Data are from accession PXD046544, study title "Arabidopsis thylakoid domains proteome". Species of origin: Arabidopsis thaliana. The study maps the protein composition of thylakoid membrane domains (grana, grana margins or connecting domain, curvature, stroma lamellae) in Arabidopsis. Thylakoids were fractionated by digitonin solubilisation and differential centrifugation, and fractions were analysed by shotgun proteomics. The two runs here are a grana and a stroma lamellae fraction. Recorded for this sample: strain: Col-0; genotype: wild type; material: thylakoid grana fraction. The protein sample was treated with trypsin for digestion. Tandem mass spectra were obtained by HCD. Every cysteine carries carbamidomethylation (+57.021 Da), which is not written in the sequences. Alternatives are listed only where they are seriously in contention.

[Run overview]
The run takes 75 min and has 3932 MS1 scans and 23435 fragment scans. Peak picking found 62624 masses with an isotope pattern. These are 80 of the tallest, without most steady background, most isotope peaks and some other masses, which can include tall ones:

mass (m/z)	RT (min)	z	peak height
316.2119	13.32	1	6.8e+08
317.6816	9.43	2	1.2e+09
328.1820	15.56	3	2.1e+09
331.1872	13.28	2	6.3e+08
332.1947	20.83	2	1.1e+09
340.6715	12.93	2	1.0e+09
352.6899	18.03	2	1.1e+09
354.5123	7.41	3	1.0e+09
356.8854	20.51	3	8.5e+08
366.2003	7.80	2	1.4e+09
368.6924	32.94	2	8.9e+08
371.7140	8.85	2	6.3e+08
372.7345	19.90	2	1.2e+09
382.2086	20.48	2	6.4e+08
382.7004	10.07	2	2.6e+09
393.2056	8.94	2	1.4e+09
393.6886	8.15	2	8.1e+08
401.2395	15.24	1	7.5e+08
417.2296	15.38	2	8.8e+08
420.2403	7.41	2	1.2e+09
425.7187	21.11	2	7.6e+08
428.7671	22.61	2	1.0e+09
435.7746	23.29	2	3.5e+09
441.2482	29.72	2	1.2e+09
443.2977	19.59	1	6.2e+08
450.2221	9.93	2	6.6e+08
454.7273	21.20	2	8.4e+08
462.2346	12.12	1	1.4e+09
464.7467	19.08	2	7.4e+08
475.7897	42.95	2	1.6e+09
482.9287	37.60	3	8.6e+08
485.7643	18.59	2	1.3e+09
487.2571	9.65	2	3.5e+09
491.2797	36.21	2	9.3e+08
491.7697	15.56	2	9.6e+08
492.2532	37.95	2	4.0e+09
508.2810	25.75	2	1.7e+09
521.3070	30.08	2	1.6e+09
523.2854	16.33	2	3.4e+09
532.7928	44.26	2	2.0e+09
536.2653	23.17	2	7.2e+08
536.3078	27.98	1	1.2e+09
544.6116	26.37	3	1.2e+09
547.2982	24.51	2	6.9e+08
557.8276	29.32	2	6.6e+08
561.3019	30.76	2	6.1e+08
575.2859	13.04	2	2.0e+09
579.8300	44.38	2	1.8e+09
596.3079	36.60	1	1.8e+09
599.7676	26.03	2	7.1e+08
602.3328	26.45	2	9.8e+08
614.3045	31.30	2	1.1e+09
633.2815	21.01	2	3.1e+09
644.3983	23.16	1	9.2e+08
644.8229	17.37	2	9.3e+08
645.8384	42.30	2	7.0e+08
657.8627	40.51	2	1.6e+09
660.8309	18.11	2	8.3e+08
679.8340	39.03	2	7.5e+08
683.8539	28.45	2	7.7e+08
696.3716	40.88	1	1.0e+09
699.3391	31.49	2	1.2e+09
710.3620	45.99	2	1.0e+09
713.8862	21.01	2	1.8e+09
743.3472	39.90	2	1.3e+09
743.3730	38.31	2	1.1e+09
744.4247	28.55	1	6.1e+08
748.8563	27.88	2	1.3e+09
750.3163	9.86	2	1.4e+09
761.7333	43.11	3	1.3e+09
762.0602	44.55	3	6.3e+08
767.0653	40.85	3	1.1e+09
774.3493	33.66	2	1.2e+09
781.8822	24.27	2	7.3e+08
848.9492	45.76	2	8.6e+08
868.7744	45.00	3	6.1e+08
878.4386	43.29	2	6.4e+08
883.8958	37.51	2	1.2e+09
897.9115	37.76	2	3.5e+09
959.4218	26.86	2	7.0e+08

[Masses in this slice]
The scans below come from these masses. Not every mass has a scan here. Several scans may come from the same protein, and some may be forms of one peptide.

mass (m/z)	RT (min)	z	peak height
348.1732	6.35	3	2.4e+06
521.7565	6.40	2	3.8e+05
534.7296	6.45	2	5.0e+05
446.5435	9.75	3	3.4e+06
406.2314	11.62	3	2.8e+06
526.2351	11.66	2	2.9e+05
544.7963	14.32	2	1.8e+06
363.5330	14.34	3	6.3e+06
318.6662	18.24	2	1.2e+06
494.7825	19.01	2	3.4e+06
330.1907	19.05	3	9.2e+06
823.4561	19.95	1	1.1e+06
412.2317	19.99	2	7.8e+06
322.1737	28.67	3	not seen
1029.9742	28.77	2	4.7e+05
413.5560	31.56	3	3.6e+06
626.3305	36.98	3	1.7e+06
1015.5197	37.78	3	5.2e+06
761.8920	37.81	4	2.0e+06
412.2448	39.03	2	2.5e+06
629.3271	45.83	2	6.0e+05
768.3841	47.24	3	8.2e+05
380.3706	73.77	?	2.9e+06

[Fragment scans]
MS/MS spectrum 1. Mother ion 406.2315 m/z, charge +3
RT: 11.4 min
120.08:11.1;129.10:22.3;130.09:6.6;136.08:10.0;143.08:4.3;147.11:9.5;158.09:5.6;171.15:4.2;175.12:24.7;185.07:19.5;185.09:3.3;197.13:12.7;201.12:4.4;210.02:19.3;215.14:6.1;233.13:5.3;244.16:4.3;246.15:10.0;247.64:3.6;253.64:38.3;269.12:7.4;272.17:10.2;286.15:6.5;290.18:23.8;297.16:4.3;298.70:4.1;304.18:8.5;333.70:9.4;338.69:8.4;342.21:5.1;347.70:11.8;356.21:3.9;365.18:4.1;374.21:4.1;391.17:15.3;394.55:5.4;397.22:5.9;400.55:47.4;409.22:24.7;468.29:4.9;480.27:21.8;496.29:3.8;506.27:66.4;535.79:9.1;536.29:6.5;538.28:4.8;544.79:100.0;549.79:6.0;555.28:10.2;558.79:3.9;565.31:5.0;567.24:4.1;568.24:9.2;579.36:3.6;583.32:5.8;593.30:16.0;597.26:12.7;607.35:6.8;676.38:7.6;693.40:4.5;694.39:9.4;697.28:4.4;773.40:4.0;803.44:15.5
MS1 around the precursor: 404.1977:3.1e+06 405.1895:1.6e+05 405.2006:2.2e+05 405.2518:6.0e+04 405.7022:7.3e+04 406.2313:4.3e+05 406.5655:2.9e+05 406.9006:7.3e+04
ID: KERPLSPYAR (prob. 0.99)
Peak assignments: 175.12 is y_1+, 246.15 is y_2+, 409.22 is y_3+, 506.27 is y_4+, 253.64 is y_4++, 593.30 is y_5+, 297.16 is y_5++, 803.44 is y_7+, 480.27 is y_8++, 544.79 is y_9++, 356.21 is b_6++, 158.09 is y_1-NH3+, 535.79 is y_9-H2O++, 536.29 is y_9-NH3++, 397.22 is b_3-NH3+, 247.64 is b_4-NH3++, 607.35 is b_5-NH3+, 304.18 is b_5-NH3++, 693.40 is b_6-H2O+, 694.39 is b_6-NH3+, 347.70 is b_6-NH3++, 400.55 is precursor-NH3+++, 185.09 is int. SP, 201.12 is int. LS, 286.15 is int. ER, 496.29 is int. ERPL, 136.08 is imm Y

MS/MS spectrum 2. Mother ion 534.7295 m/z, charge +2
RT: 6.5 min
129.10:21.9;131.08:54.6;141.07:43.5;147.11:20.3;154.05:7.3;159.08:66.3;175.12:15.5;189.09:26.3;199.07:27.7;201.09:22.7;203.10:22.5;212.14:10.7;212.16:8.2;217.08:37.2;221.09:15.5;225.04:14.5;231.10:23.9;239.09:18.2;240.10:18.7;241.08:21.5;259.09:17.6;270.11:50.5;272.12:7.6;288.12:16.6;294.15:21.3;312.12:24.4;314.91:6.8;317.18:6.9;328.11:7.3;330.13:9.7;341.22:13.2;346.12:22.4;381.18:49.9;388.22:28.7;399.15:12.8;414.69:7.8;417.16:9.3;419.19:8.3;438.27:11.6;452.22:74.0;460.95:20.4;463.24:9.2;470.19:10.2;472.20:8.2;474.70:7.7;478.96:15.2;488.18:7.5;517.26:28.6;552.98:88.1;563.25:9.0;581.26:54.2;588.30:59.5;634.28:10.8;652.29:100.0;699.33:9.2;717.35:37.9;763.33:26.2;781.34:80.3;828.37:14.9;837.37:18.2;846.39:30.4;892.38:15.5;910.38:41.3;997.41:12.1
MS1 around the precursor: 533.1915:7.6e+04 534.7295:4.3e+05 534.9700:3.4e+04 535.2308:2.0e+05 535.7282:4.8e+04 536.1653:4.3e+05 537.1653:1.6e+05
ID: ASEEAEASM[Oxidation]K (prob. 0.99)
Peak assignments: 147.11 is y_1+, 294.15 is y_2+, 381.18 is y_3+, 452.22 is y_4+, 581.26 is y_5+, 652.29 is y_6+, 781.34 is y_7+, 910.38 is y_8+, 997.41 is y_9+, 159.08 is b_2+, 288.12 is b_3+, 417.16 is b_4+, 129.10 is y_1-H2O+, 317.18 is y_3-CH4SO+, 388.22 is y_4-CH4SO+, 517.26 is y_5-CH4SO+, 563.25 is y_5-H2O+, 588.30 is y_6-CH4SO+, 634.28 is y_6-H2O+, 763.33 is y_7-H2O+, 846.39 is y_8-CH4SO+, 892.38 is y_8-H2O+, 141.07 is b_2-H2O+, 270.11 is b_3-H2O+, 399.15 is b_4-H2O+, 470.19 is b_5-H2O+, 131.08 is a_2+, 189.09 is int. SE-CO, 199.07 is int. SE-H2O, 201.09 is int. EA, 217.08 is int. SE, 231.10 is int. EE-CO, 241.08 is int. EE-H2O, 259.09 is int. EE, 272.12 is int. AEA, 312.12 is int. EEA-H2O, 328.11 is int. SEE-H2O, 330.13 is int. EEA, 346.12 is int. SEE

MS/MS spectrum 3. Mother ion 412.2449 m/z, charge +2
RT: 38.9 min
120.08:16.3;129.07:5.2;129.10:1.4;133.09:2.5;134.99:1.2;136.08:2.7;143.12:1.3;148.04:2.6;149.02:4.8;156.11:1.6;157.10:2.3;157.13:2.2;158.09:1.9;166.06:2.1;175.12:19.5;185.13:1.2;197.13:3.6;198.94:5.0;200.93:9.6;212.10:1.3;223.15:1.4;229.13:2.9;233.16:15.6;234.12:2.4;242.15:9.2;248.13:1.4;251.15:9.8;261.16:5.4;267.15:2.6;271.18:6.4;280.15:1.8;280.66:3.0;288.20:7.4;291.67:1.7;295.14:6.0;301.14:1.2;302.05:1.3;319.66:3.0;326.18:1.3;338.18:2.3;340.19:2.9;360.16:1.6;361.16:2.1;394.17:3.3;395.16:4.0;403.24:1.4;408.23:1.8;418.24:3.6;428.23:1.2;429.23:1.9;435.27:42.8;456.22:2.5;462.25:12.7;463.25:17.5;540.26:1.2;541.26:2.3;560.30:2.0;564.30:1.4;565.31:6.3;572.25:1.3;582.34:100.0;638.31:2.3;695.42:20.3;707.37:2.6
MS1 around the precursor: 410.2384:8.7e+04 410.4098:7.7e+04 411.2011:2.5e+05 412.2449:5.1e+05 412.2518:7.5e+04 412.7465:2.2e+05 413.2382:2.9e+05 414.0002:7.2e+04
ID: ALGFFLR (prob. 0.95)
Peak assignments: 175.12 is y_1+, 288.20 is y_2+, 435.27 is y_3+, 582.34 is y_4+, 291.67 is y_4++, 185.13 is b_2+, 242.15 is b_3+, 158.09 is y_1-NH3+, 271.18 is y_2-NH3+, 418.24 is y_3-NH3+, 565.31 is y_4-NH3+, 157.13 is a_2+, 403.24 is precursor-H2O++, 233.16 is int. FL-CO, 261.16 is int. FL, 267.15 is int. FF-CO, 295.14 is int. FF, 408.23 is int. FFL, 120.08 is imm F

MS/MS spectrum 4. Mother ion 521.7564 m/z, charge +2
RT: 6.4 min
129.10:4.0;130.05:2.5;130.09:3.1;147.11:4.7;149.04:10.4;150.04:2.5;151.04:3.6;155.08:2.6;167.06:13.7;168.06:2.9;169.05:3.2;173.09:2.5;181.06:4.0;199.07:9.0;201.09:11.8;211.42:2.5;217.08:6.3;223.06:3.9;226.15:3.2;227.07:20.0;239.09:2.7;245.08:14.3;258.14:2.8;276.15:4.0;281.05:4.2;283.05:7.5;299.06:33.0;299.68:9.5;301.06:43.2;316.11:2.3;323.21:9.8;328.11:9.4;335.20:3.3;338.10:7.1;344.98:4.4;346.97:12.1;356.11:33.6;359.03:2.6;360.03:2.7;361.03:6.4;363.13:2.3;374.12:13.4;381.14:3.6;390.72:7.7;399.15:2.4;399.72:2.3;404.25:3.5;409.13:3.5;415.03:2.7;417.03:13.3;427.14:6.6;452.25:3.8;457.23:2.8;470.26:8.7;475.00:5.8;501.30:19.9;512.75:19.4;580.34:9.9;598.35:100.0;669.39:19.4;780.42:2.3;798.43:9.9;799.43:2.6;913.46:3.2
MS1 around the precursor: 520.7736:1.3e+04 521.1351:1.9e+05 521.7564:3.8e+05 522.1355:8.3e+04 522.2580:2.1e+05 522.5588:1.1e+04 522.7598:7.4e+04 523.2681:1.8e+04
ID: EDEAPPKEK (prob. 0.99)
Peak assignments: 147.11 is y_1+, 276.15 is y_2+, 404.25 is y_3+, 501.30 is y_4+, 598.35 is y_5+, 299.68 is y_5++, 669.39 is y_6+, 335.20 is y_6++, 798.43 is y_7+, 399.72 is y_7++, 913.46 is y_8+, 457.23 is y_8++, 245.08 is b_2+, 374.12 is b_3+, 129.10 is y_1-H2O+, 130.09 is y_1-NH3+, 258.14 is y_2-H2O+, 580.34 is y_5-H2O+, 780.42 is y_7-H2O+, 390.72 is y_7-H2O++, 227.07 is b_2-H2O+, 356.11 is b_3-H2O+, 427.14 is b_4-H2O+, 217.08 is a_2+, 512.75 is precursor-H2O++, 173.09 is int. EA-CO, 201.09 is int. EA, 226.15 is int. PK, 316.11 is int. DEA, 323.21 is int. PPK, 452.25 is int. PPKE

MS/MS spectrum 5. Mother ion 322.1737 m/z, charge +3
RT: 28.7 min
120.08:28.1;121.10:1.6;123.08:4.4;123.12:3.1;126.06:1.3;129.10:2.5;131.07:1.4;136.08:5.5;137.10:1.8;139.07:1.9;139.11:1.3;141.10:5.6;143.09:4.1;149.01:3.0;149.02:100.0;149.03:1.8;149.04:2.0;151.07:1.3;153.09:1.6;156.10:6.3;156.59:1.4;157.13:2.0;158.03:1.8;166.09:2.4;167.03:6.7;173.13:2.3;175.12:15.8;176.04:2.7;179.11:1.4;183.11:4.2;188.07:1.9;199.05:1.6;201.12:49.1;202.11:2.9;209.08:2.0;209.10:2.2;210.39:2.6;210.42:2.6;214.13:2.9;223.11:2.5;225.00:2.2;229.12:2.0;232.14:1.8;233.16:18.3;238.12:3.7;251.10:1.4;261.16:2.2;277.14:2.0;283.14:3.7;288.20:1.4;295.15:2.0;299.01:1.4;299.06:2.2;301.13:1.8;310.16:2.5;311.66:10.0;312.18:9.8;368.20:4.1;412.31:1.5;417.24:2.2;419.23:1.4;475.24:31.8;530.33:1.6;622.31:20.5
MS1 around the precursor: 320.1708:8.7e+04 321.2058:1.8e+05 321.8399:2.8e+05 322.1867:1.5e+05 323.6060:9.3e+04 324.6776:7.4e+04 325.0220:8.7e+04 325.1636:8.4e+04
ID: DILFYHR picked at isotope +1 (prob. 0.98)
Peak assignments: 175.12 is y_1+, 312.18 is y_2+, 156.59 is y_2++, 475.24 is y_3+, 238.12 is y_3++, 622.31 is y_4+, 311.66 is y_4++, 368.20 is y_5++, 229.12 is b_2+, 295.15 is y_2-NH3+, 201.12 is a_2+, 233.16 is int. LF-CO, 261.16 is int. LF, 301.13 is int. YH, 120.08 is imm F, 136.08 is imm Y

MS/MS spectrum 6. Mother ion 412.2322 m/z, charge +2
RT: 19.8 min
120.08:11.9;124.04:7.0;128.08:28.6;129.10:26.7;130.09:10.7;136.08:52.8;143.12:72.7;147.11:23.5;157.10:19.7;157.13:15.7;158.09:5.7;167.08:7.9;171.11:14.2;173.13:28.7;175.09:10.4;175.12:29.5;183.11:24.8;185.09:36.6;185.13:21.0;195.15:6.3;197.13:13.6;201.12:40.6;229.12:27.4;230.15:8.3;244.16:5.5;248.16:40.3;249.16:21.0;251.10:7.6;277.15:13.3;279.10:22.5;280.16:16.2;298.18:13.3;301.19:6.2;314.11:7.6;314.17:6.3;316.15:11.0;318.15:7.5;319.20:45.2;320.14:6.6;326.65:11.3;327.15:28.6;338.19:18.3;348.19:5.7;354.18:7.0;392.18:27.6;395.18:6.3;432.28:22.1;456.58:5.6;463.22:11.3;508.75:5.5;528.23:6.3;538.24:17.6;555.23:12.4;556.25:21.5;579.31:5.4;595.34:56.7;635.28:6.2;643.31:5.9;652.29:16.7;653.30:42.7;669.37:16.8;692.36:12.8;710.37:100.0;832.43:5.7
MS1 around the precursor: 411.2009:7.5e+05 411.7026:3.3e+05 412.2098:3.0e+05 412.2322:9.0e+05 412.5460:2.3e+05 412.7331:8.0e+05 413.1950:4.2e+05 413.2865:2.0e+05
ID: IDYLATK (prob. 0.99)
Peak assignments: 147.11 is y_1+, 248.16 is y_2+, 319.20 is y_3+, 432.28 is y_4+, 595.34 is y_5+, 298.18 is y_5++, 710.37 is y_6+, 229.12 is b_2+, 392.18 is b_3+, 129.10 is y_1-H2O+, 130.09 is y_1-NH3+, 230.15 is y_2-H2O+, 301.19 is y_3-H2O+, 692.36 is y_6-H2O+, 201.12 is a_2+, 348.19 is int. YLA, 463.22 is int. DYLA, 136.08 is imm Y

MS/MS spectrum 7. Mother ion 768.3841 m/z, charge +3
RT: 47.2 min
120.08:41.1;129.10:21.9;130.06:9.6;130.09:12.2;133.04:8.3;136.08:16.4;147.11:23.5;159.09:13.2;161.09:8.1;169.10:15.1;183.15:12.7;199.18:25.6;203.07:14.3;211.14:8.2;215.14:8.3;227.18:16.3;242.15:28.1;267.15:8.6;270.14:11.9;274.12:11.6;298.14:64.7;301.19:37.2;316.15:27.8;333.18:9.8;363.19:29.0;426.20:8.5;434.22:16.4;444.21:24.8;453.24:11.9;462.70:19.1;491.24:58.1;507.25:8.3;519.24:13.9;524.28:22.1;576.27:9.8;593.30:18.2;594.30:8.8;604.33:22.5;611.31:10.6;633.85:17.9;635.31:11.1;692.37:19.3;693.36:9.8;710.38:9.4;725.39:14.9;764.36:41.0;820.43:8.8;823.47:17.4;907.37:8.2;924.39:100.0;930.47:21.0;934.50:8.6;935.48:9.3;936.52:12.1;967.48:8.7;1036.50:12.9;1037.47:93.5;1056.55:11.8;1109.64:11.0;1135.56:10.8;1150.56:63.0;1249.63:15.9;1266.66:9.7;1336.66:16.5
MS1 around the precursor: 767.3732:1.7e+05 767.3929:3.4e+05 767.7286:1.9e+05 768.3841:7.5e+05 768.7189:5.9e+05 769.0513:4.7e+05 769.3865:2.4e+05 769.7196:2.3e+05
ID: DSIQPALGNASVIICCIGASEK (prob. 0.99)
Peak assignments: 147.11 is y_1+, 363.19 is y_3+, 434.22 is y_4+, 491.24 is y_5+, 604.33 is y_6+, 764.36 is y_7+, 924.39 is y_8+, 462.70 is y_8++, 1037.47 is y_9+, 519.24 is y_9++, 1150.56 is y_10+, 1249.63 is y_11+, 1336.66 is y_12+, 930.47 is y_18++, 203.07 is b_2+, 316.15 is b_3+, 444.21 is b_4+, 725.39 is b_7+, 967.48 is b_10+, 1266.66 is b_13+, 129.10 is y_1-H2O+, 130.09 is y_1-NH3+, 907.37 is y_8-NH3+, 298.14 is b_3-H2O+, 426.20 is b_4-H2O+, 1036.50 is b_11-H2O+, 1135.56 is b_12-H2O+, 169.10 is int. PA, 199.18 is int. II-CO, 227.18 is int. II, 242.15 is int. IQ, 274.12 is int. IC, 453.24 is int. PALGN, 524.28 is int. PALGNA, 133.04 is imm C(cam)

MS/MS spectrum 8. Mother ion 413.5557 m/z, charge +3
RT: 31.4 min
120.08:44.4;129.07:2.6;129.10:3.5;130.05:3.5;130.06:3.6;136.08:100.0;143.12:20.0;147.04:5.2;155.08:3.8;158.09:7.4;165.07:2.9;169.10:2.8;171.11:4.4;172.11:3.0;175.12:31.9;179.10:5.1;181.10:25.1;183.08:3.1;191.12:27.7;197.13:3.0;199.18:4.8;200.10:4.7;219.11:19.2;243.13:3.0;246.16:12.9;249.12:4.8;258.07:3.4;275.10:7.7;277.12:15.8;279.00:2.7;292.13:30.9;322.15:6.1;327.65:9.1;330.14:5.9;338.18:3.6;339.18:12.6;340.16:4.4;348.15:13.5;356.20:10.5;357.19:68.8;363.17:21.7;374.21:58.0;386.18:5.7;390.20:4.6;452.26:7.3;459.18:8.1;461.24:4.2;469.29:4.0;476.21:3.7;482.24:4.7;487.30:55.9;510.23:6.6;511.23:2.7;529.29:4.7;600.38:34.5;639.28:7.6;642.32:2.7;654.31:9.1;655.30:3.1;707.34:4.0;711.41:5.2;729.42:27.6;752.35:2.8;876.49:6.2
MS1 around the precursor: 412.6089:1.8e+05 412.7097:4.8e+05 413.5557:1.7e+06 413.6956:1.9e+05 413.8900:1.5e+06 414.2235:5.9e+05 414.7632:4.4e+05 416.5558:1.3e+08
ID: YQAFELIQAR (prob. 0.75)
Peak assignments: 175.12 is y_1+, 246.16 is y_2+, 374.21 is y_3+, 487.30 is y_4+, 600.38 is y_5+, 729.42 is y_6+, 876.49 is y_7+, 292.13 is b_2+, 363.17 is b_3+, 510.23 is b_4+, 639.28 is b_5+, 752.35 is b_6+, 158.09 is y_1-NH3+, 356.20 is y_3-H2O+, 357.19 is y_3-NH3+, 179.10 is y_3-NH3++, 469.29 is y_4-H2O+, 711.41 is y_6-H2O+, 529.29 is y_9-H2O++, 275.10 is b_2-NH3+, 482.24 is a_4+, 172.11 is int. QA-CO, 191.12 is int. AF-CO, 200.10 is int. QA, 219.11 is int. AF, 243.13 is int. EL, 249.12 is int. FE-CO, 277.12 is int. FE, 330.14 is int. AFE-H2O, 348.15 is int. AFE, 390.20 is int. FEL, 461.24 is int. AFEL, 120.08 is imm F, 136.08 is imm Y

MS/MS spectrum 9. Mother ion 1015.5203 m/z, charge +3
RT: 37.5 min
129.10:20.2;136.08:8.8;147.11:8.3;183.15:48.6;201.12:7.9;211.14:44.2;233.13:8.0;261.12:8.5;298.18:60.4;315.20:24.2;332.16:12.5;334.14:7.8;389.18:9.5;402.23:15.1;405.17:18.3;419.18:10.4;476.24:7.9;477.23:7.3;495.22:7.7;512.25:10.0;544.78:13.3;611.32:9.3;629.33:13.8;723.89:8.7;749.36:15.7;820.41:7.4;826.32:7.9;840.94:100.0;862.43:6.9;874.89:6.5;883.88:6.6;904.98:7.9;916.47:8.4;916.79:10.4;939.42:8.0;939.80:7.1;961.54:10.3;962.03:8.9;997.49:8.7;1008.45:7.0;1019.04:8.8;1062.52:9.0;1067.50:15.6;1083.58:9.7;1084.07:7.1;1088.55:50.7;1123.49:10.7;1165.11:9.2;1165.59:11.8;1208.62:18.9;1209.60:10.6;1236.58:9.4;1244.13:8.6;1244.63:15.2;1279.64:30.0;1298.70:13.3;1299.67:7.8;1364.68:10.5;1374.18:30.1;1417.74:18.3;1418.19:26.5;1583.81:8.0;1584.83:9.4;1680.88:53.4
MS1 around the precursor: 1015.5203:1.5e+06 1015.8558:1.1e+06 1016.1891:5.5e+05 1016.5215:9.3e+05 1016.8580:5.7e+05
ID: PLSPYASYEDLKPPTSPIPNSTTSVSPAK (prob. 0.99)
Peak assignments: 147.11 is y_1+, 315.20 is y_3+, 402.23 is y_4+, 1088.55 is y_11+, 544.78 is y_11++, 1298.70 is y_13+, 1583.81 is y_16+, 1680.88 is y_17+, 840.94 is y_17++, 904.98 is y_18++, 961.54 is y_19++, 1019.04 is y_20++, 1083.58 is y_21++, 1165.11 is y_22++, 1208.62 is y_23++, 1244.13 is y_24++, 1374.18 is y_26++, 211.14 is b_2+, 298.18 is b_3+, 629.33 is b_6+, 1123.49 is b_10+, 1236.58 is b_11+, 1364.68 is b_12+, 129.10 is y_1-H2O+, 201.12 is y_2-NH3+, 611.32 is b_6-H2O+, 183.15 is a_2+, 233.13 is int. PY-CO, 261.12 is int. PY, 332.16 is int. PYA, 136.08 is imm Y, 1244.63 is y_24++ 13C

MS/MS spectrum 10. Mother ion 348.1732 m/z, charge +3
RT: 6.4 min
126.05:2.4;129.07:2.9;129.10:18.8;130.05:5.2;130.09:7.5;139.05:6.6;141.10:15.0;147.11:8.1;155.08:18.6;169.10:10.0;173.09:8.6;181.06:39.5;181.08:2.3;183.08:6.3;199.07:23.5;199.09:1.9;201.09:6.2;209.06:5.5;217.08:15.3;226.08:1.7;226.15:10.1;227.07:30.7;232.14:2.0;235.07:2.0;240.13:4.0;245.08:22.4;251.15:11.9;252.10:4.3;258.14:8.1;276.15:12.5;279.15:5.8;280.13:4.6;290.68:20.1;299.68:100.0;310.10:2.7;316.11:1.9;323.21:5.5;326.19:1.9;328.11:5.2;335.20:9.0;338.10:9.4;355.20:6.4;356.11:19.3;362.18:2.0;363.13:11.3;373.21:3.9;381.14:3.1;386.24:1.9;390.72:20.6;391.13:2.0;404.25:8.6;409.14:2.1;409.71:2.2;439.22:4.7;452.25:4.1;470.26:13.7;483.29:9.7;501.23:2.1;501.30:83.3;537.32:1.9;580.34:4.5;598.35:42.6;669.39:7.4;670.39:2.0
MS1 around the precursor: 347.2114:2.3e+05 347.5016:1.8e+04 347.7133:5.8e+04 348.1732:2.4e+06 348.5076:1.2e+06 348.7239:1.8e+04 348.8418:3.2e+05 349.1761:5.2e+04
Same neutral mass as scan 4, in a different charge state and at about the same time. Shared peaks include scan 4's y_1+, y_2+, y_3+, y_4+, y_5+, y_5++, y_6+ and y_6++.
ID: EDEAPPKEK (prob. 0.99)
Peak assignments: 147.11 is y_1+, 276.15 is y_2+, 404.25 is y_3+, 501.30 is y_4+, 251.15 is y_4++, 598.35 is y_5+, 299.68 is y_5++, 669.39 is y_6+, 335.20 is y_6++, 245.08 is b_2+, 129.10 is y_1-H2O+, 130.09 is y_1-NH3+, 258.14 is y_2-H2O+, 386.24 is y_3-H2O+, 483.29 is y_4-H2O+, 580.34 is y_5-H2O+, 290.68 is y_5-H2O++, 326.19 is y_6-H2O++, 390.72 is y_7-H2O++, 227.07 is b_2-H2O+, 356.11 is b_3-H2O+, 217.08 is a_2+, 141.10 is int. AP-CO, 169.10 is int. AP, 173.09 is int. EA-CO, 183.08 is int. EA-H2O, 201.09 is int. EA, 226.15 is int. PK, 316.11 is int. DEA, 323.21 is int. PPK, 355.20 is int. PKE, 452.25 is int. PPKE

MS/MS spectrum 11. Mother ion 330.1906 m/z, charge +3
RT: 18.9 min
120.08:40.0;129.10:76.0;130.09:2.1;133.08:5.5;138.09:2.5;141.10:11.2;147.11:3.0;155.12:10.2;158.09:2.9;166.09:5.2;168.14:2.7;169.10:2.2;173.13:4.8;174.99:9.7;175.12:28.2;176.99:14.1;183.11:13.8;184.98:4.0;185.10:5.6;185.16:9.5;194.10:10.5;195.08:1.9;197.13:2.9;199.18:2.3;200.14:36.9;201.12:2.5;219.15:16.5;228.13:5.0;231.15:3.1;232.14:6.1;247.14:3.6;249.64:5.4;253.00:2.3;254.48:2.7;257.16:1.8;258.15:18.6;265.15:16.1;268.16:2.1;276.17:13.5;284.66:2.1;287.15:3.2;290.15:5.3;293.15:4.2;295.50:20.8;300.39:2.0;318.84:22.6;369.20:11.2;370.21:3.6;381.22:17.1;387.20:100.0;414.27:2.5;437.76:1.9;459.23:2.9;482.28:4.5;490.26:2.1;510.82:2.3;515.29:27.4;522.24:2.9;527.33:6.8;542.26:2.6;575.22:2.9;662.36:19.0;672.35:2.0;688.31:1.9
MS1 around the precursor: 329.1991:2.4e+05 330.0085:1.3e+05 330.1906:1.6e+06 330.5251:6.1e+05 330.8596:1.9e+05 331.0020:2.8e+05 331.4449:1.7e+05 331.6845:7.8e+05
ID: NLVFKPDR (prob. 0.99)
Peak assignments: 175.12 is y_1+, 290.15 is y_2+, 387.20 is y_3+, 194.10 is y_3++, 515.29 is y_4+, 258.15 is y_4++, 662.36 is y_5+, 381.22 is y_6++, 254.48 is y_6+++, 437.76 is y_7++, 228.13 is b_2+, 158.09 is y_1-NH3+, 249.64 is y_4-NH3++, 200.14 is a_2+, 219.15 is int. VF-CO, 247.14 is int. VF, 276.17 is int. FK, 120.08 is imm F

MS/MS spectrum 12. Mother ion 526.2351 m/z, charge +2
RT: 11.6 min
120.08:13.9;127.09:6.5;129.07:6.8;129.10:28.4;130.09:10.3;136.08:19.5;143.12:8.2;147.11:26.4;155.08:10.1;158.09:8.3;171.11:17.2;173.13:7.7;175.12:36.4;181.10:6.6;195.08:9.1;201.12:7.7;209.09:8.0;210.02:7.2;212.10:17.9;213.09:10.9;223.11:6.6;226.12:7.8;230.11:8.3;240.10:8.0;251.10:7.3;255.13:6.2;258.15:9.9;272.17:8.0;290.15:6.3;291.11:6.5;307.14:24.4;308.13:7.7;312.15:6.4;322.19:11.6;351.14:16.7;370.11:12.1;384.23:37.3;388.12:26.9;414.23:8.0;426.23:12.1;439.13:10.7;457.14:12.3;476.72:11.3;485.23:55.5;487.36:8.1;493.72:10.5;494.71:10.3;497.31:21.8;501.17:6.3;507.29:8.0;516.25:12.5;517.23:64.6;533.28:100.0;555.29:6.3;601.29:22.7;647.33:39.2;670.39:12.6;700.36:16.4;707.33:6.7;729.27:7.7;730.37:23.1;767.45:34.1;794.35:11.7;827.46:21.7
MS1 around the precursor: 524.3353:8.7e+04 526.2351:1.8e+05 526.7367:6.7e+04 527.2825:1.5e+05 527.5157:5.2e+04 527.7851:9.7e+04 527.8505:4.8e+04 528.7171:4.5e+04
ID: QEM[Oxidation]NPNFR (prob. 0.99)
Peak assignments: 175.12 is y_1+, 322.19 is y_2+, 533.28 is y_4+, 647.33 is y_5+, 794.35 is y_6+, 158.09 is y_1-NH3+, 516.25 is y_4-NH3+, 730.37 is y_6-CH4SO+, 240.10 is b_2-H2O+, 388.12 is b_3-NH3+, 501.17 is b_4-H2O+, 230.11 is a_2+, 517.23 is precursor-H2O++, 120.08 is imm F

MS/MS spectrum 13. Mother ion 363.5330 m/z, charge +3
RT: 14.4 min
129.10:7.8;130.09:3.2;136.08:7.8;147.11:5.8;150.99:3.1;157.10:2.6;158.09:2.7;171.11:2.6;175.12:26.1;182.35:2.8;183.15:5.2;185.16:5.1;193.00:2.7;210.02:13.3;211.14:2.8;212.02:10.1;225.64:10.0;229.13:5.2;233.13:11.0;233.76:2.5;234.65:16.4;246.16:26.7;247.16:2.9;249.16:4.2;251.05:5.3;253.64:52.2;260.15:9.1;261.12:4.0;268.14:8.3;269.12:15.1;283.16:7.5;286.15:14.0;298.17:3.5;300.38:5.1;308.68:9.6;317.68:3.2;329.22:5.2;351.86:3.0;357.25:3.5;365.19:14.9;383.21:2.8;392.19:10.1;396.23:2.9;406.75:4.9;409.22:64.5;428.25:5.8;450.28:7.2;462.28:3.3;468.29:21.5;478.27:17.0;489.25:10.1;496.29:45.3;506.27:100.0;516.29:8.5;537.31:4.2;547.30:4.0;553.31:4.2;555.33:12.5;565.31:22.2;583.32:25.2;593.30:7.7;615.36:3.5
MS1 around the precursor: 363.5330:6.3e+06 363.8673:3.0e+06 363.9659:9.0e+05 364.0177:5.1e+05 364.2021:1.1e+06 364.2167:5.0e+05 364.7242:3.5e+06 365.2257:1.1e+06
Compared with scan 1, the neutral mass is about 128.10 Da lighter. Shared peaks include that scan's y_1+, y_2+, y_3+, y_4+, y_4++ and y_5+.
ID: ERPLSPYAR (prob. 0.99)
Peak assignments: 175.12 is y_1+, 246.16 is y_2+, 409.22 is y_3+, 506.27 is y_4+, 253.64 is y_4++, 593.30 is y_5+, 286.15 is b_2+, 496.29 is b_4+, 583.32 is b_5+, 158.09 is y_1-NH3+, 229.13 is y_2-NH3+, 392.19 is y_3-NH3+, 489.25 is y_4-NH3+, 268.14 is b_2-H2O+, 269.12 is b_2-NH3+, 365.19 is b_3-H2O+, 478.27 is b_4-H2O+, 565.31 is b_5-H2O+, 283.16 is b_5-H2O++, 468.29 is a_4+, 555.33 is a_5+, 183.15 is int. PL-CO, 211.14 is int. PL, 233.13 is int. PY-CO, 261.12 is int. PY, 298.17 is int. PLS, 136.08 is imm Y

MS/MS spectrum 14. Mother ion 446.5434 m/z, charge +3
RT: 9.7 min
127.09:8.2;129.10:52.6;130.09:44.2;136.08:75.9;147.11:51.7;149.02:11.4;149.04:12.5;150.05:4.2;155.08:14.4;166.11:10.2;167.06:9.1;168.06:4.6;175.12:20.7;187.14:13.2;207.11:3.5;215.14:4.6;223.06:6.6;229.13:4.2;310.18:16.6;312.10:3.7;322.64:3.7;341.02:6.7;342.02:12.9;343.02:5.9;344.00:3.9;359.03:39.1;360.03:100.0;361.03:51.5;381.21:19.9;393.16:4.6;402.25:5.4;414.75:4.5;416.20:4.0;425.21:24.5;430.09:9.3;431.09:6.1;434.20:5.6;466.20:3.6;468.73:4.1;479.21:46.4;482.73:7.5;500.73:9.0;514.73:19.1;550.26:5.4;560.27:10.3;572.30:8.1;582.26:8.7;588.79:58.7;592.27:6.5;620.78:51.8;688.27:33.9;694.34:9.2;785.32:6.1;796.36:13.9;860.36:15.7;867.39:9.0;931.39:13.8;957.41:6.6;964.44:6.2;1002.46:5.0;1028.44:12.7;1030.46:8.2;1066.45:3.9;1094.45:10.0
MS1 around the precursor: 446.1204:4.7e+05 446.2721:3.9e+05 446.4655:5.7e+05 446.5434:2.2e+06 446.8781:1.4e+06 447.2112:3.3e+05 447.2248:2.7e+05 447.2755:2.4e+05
ID: PGGM[Oxidation]ERPTDAYK (prob. 0.99)
Peak assignments: 147.11 is y_1+, 310.18 is y_2+, 381.21 is y_3+, 694.34 is y_6+, 592.27 is y_10++, 620.78 is y_11++, 155.08 is b_2+, 322.64 is b_6++, 957.41 is b_9+, 479.21 is b_9++, 1028.44 is b_10+, 514.73 is b_10++, 129.10 is y_1-H2O+, 130.09 is y_1-NH3+, 560.27 is y_10-CH4SO++, 588.79 is y_11-CH4SO++, 964.44 is b_10-CH4SO+, 127.09 is a_2+, 425.21 is precursor-CH4SO+++, 136.08 is imm Y

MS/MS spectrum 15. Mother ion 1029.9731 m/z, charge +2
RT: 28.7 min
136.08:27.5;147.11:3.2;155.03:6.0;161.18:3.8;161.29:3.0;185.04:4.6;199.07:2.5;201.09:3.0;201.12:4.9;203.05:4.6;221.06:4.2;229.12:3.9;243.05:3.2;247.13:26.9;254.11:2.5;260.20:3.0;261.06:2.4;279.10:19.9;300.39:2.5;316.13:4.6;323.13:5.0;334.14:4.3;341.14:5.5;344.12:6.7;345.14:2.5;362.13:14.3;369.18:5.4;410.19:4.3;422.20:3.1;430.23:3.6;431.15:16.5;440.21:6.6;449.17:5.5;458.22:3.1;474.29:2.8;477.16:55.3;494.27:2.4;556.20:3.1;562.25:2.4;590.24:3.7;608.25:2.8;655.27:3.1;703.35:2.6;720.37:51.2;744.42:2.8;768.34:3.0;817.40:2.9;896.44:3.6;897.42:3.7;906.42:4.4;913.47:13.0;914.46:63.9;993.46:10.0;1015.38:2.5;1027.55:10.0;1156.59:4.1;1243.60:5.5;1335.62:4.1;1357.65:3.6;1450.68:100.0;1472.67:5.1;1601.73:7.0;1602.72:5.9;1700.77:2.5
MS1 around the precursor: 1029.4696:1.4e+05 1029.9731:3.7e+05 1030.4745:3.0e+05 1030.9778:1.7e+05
ID: EAASVEDNSELPGGNN[Deamidated]DVLK (prob. 0.55); EAASVEDNSELPGGN[Deamidated]NDVLK (prob. 0.40)
The peaks do not settle the modification site.
Peak assignments for the first candidate: 147.11 is y_1+, 260.20 is y_2+, 474.29 is y_4+, 703.35 is y_6+, 817.40 is y_8+, 914.46 is y_9+, 1027.55 is y_10+, 1156.59 is y_11+, 1243.60 is y_12+, 1357.65 is y_13+, 1472.67 is y_14+, 1601.73 is y_15+, 1700.77 is y_16+, 201.09 is b_2+, 458.22 is b_5+, 896.44 is y_9-H2O+, 897.42 is y_9-NH3+, 254.11 is b_3-H2O+, 341.14 is b_4-H2O+, 440.21 is b_5-H2O+, 1015.38 is b_10-NH3+, 430.23 is a_5+, 344.12 is int. GGNN[Deamidated], 556.20 is int. PGGNN[Deamidated]D

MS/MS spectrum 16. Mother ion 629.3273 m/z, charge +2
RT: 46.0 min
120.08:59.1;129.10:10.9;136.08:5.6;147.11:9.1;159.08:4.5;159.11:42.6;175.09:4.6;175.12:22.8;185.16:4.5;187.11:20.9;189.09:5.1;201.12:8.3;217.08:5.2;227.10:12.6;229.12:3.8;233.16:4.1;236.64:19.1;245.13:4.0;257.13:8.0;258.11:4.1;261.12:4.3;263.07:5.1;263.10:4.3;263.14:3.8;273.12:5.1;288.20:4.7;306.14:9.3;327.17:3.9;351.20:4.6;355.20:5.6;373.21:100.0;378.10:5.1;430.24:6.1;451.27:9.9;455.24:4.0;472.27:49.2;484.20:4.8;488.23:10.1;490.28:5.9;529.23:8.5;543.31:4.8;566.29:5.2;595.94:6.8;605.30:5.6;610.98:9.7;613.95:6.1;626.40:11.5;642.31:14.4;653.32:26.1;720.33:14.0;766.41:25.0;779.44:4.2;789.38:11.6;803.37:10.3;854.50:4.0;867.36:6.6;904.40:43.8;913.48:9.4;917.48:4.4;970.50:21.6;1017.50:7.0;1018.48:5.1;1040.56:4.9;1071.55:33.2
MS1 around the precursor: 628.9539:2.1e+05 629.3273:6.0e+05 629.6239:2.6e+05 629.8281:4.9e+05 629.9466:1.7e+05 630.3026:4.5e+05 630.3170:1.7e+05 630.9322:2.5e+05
ID: SVTGFLSDLYR (prob. 0.99)
Peak assignments: 175.12 is y_1+, 451.27 is y_3+, 566.29 is y_4+, 653.32 is y_5+, 327.17 is y_5++, 766.41 is y_6+, 913.48 is y_7+, 970.50 is y_8+, 1071.55 is y_9+, 187.11 is b_2+, 789.38 is b_8-H2O+, 159.11 is a_2+, 306.14 is int. TGF, 120.08 is imm F, 136.08 is imm Y

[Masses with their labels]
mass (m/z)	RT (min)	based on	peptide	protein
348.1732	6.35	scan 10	EDEAPPKEK	TIC62
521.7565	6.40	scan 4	EDEAPPKEK	TIC62
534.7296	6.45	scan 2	ASEEAEASM[Oxidation]K	AT3G45050 protein (B9DG54)
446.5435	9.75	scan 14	PGGM[Oxidation]ERPTDAYK	TIC62
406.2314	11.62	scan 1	KERPLSPYAR	TIC62
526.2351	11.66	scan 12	QEM[Oxidation]NPNFR	rpoC2
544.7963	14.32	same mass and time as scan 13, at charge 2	ERPLSPYAR	TIC62
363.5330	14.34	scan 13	ERPLSPYAR	TIC62
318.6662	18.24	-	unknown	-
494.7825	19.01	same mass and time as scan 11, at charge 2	NLVFKPDR	CURT1B
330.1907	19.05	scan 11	NLVFKPDR	CURT1B
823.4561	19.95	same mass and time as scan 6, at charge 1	IDYLATK	TIC62
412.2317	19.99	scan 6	IDYLATK	TIC62
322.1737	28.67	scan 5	DILFYHR picked at isotope +1	rpoC2
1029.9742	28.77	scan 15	EAASVEDNSELPGGNN[Deamidated]DVLK (site uncertain)	TIC62
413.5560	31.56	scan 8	YQAFELIQAR (uncertain)	-
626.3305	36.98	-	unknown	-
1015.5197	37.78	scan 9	PLSPYASYEDLKPPTSPIPNSTTSVSPAK	TIC62
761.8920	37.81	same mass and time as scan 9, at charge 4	PLSPYASYEDLKPPTSPIPNSTTSVSPAK	TIC62
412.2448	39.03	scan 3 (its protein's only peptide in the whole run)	ALGFFLR	F1C12.230 (rests on one peptide)
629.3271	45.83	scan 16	SVTGFLSDLYR	RH3
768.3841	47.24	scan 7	DSIQPALGNASVIICCIGASEK	TIC62
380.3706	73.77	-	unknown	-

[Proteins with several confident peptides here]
- Scans 1, 4, 6, 7, 9, 10, 13, 14 and 15: 8 peptides of Protein TIC 62, chloroplastic (TIC62, Q8H0U5). These scans cover residues 154-175, 186-192, 253-264, 362-370, 376-404, 441-450 and 557-576 of its 641 residues.
- Scans 5 and 12: 2 peptides of DNA-directed RNA polymerase subunit beta'' (rpoC2, P56764). These scans cover residues 113-120 and 1355-1361 of its 1376 residues.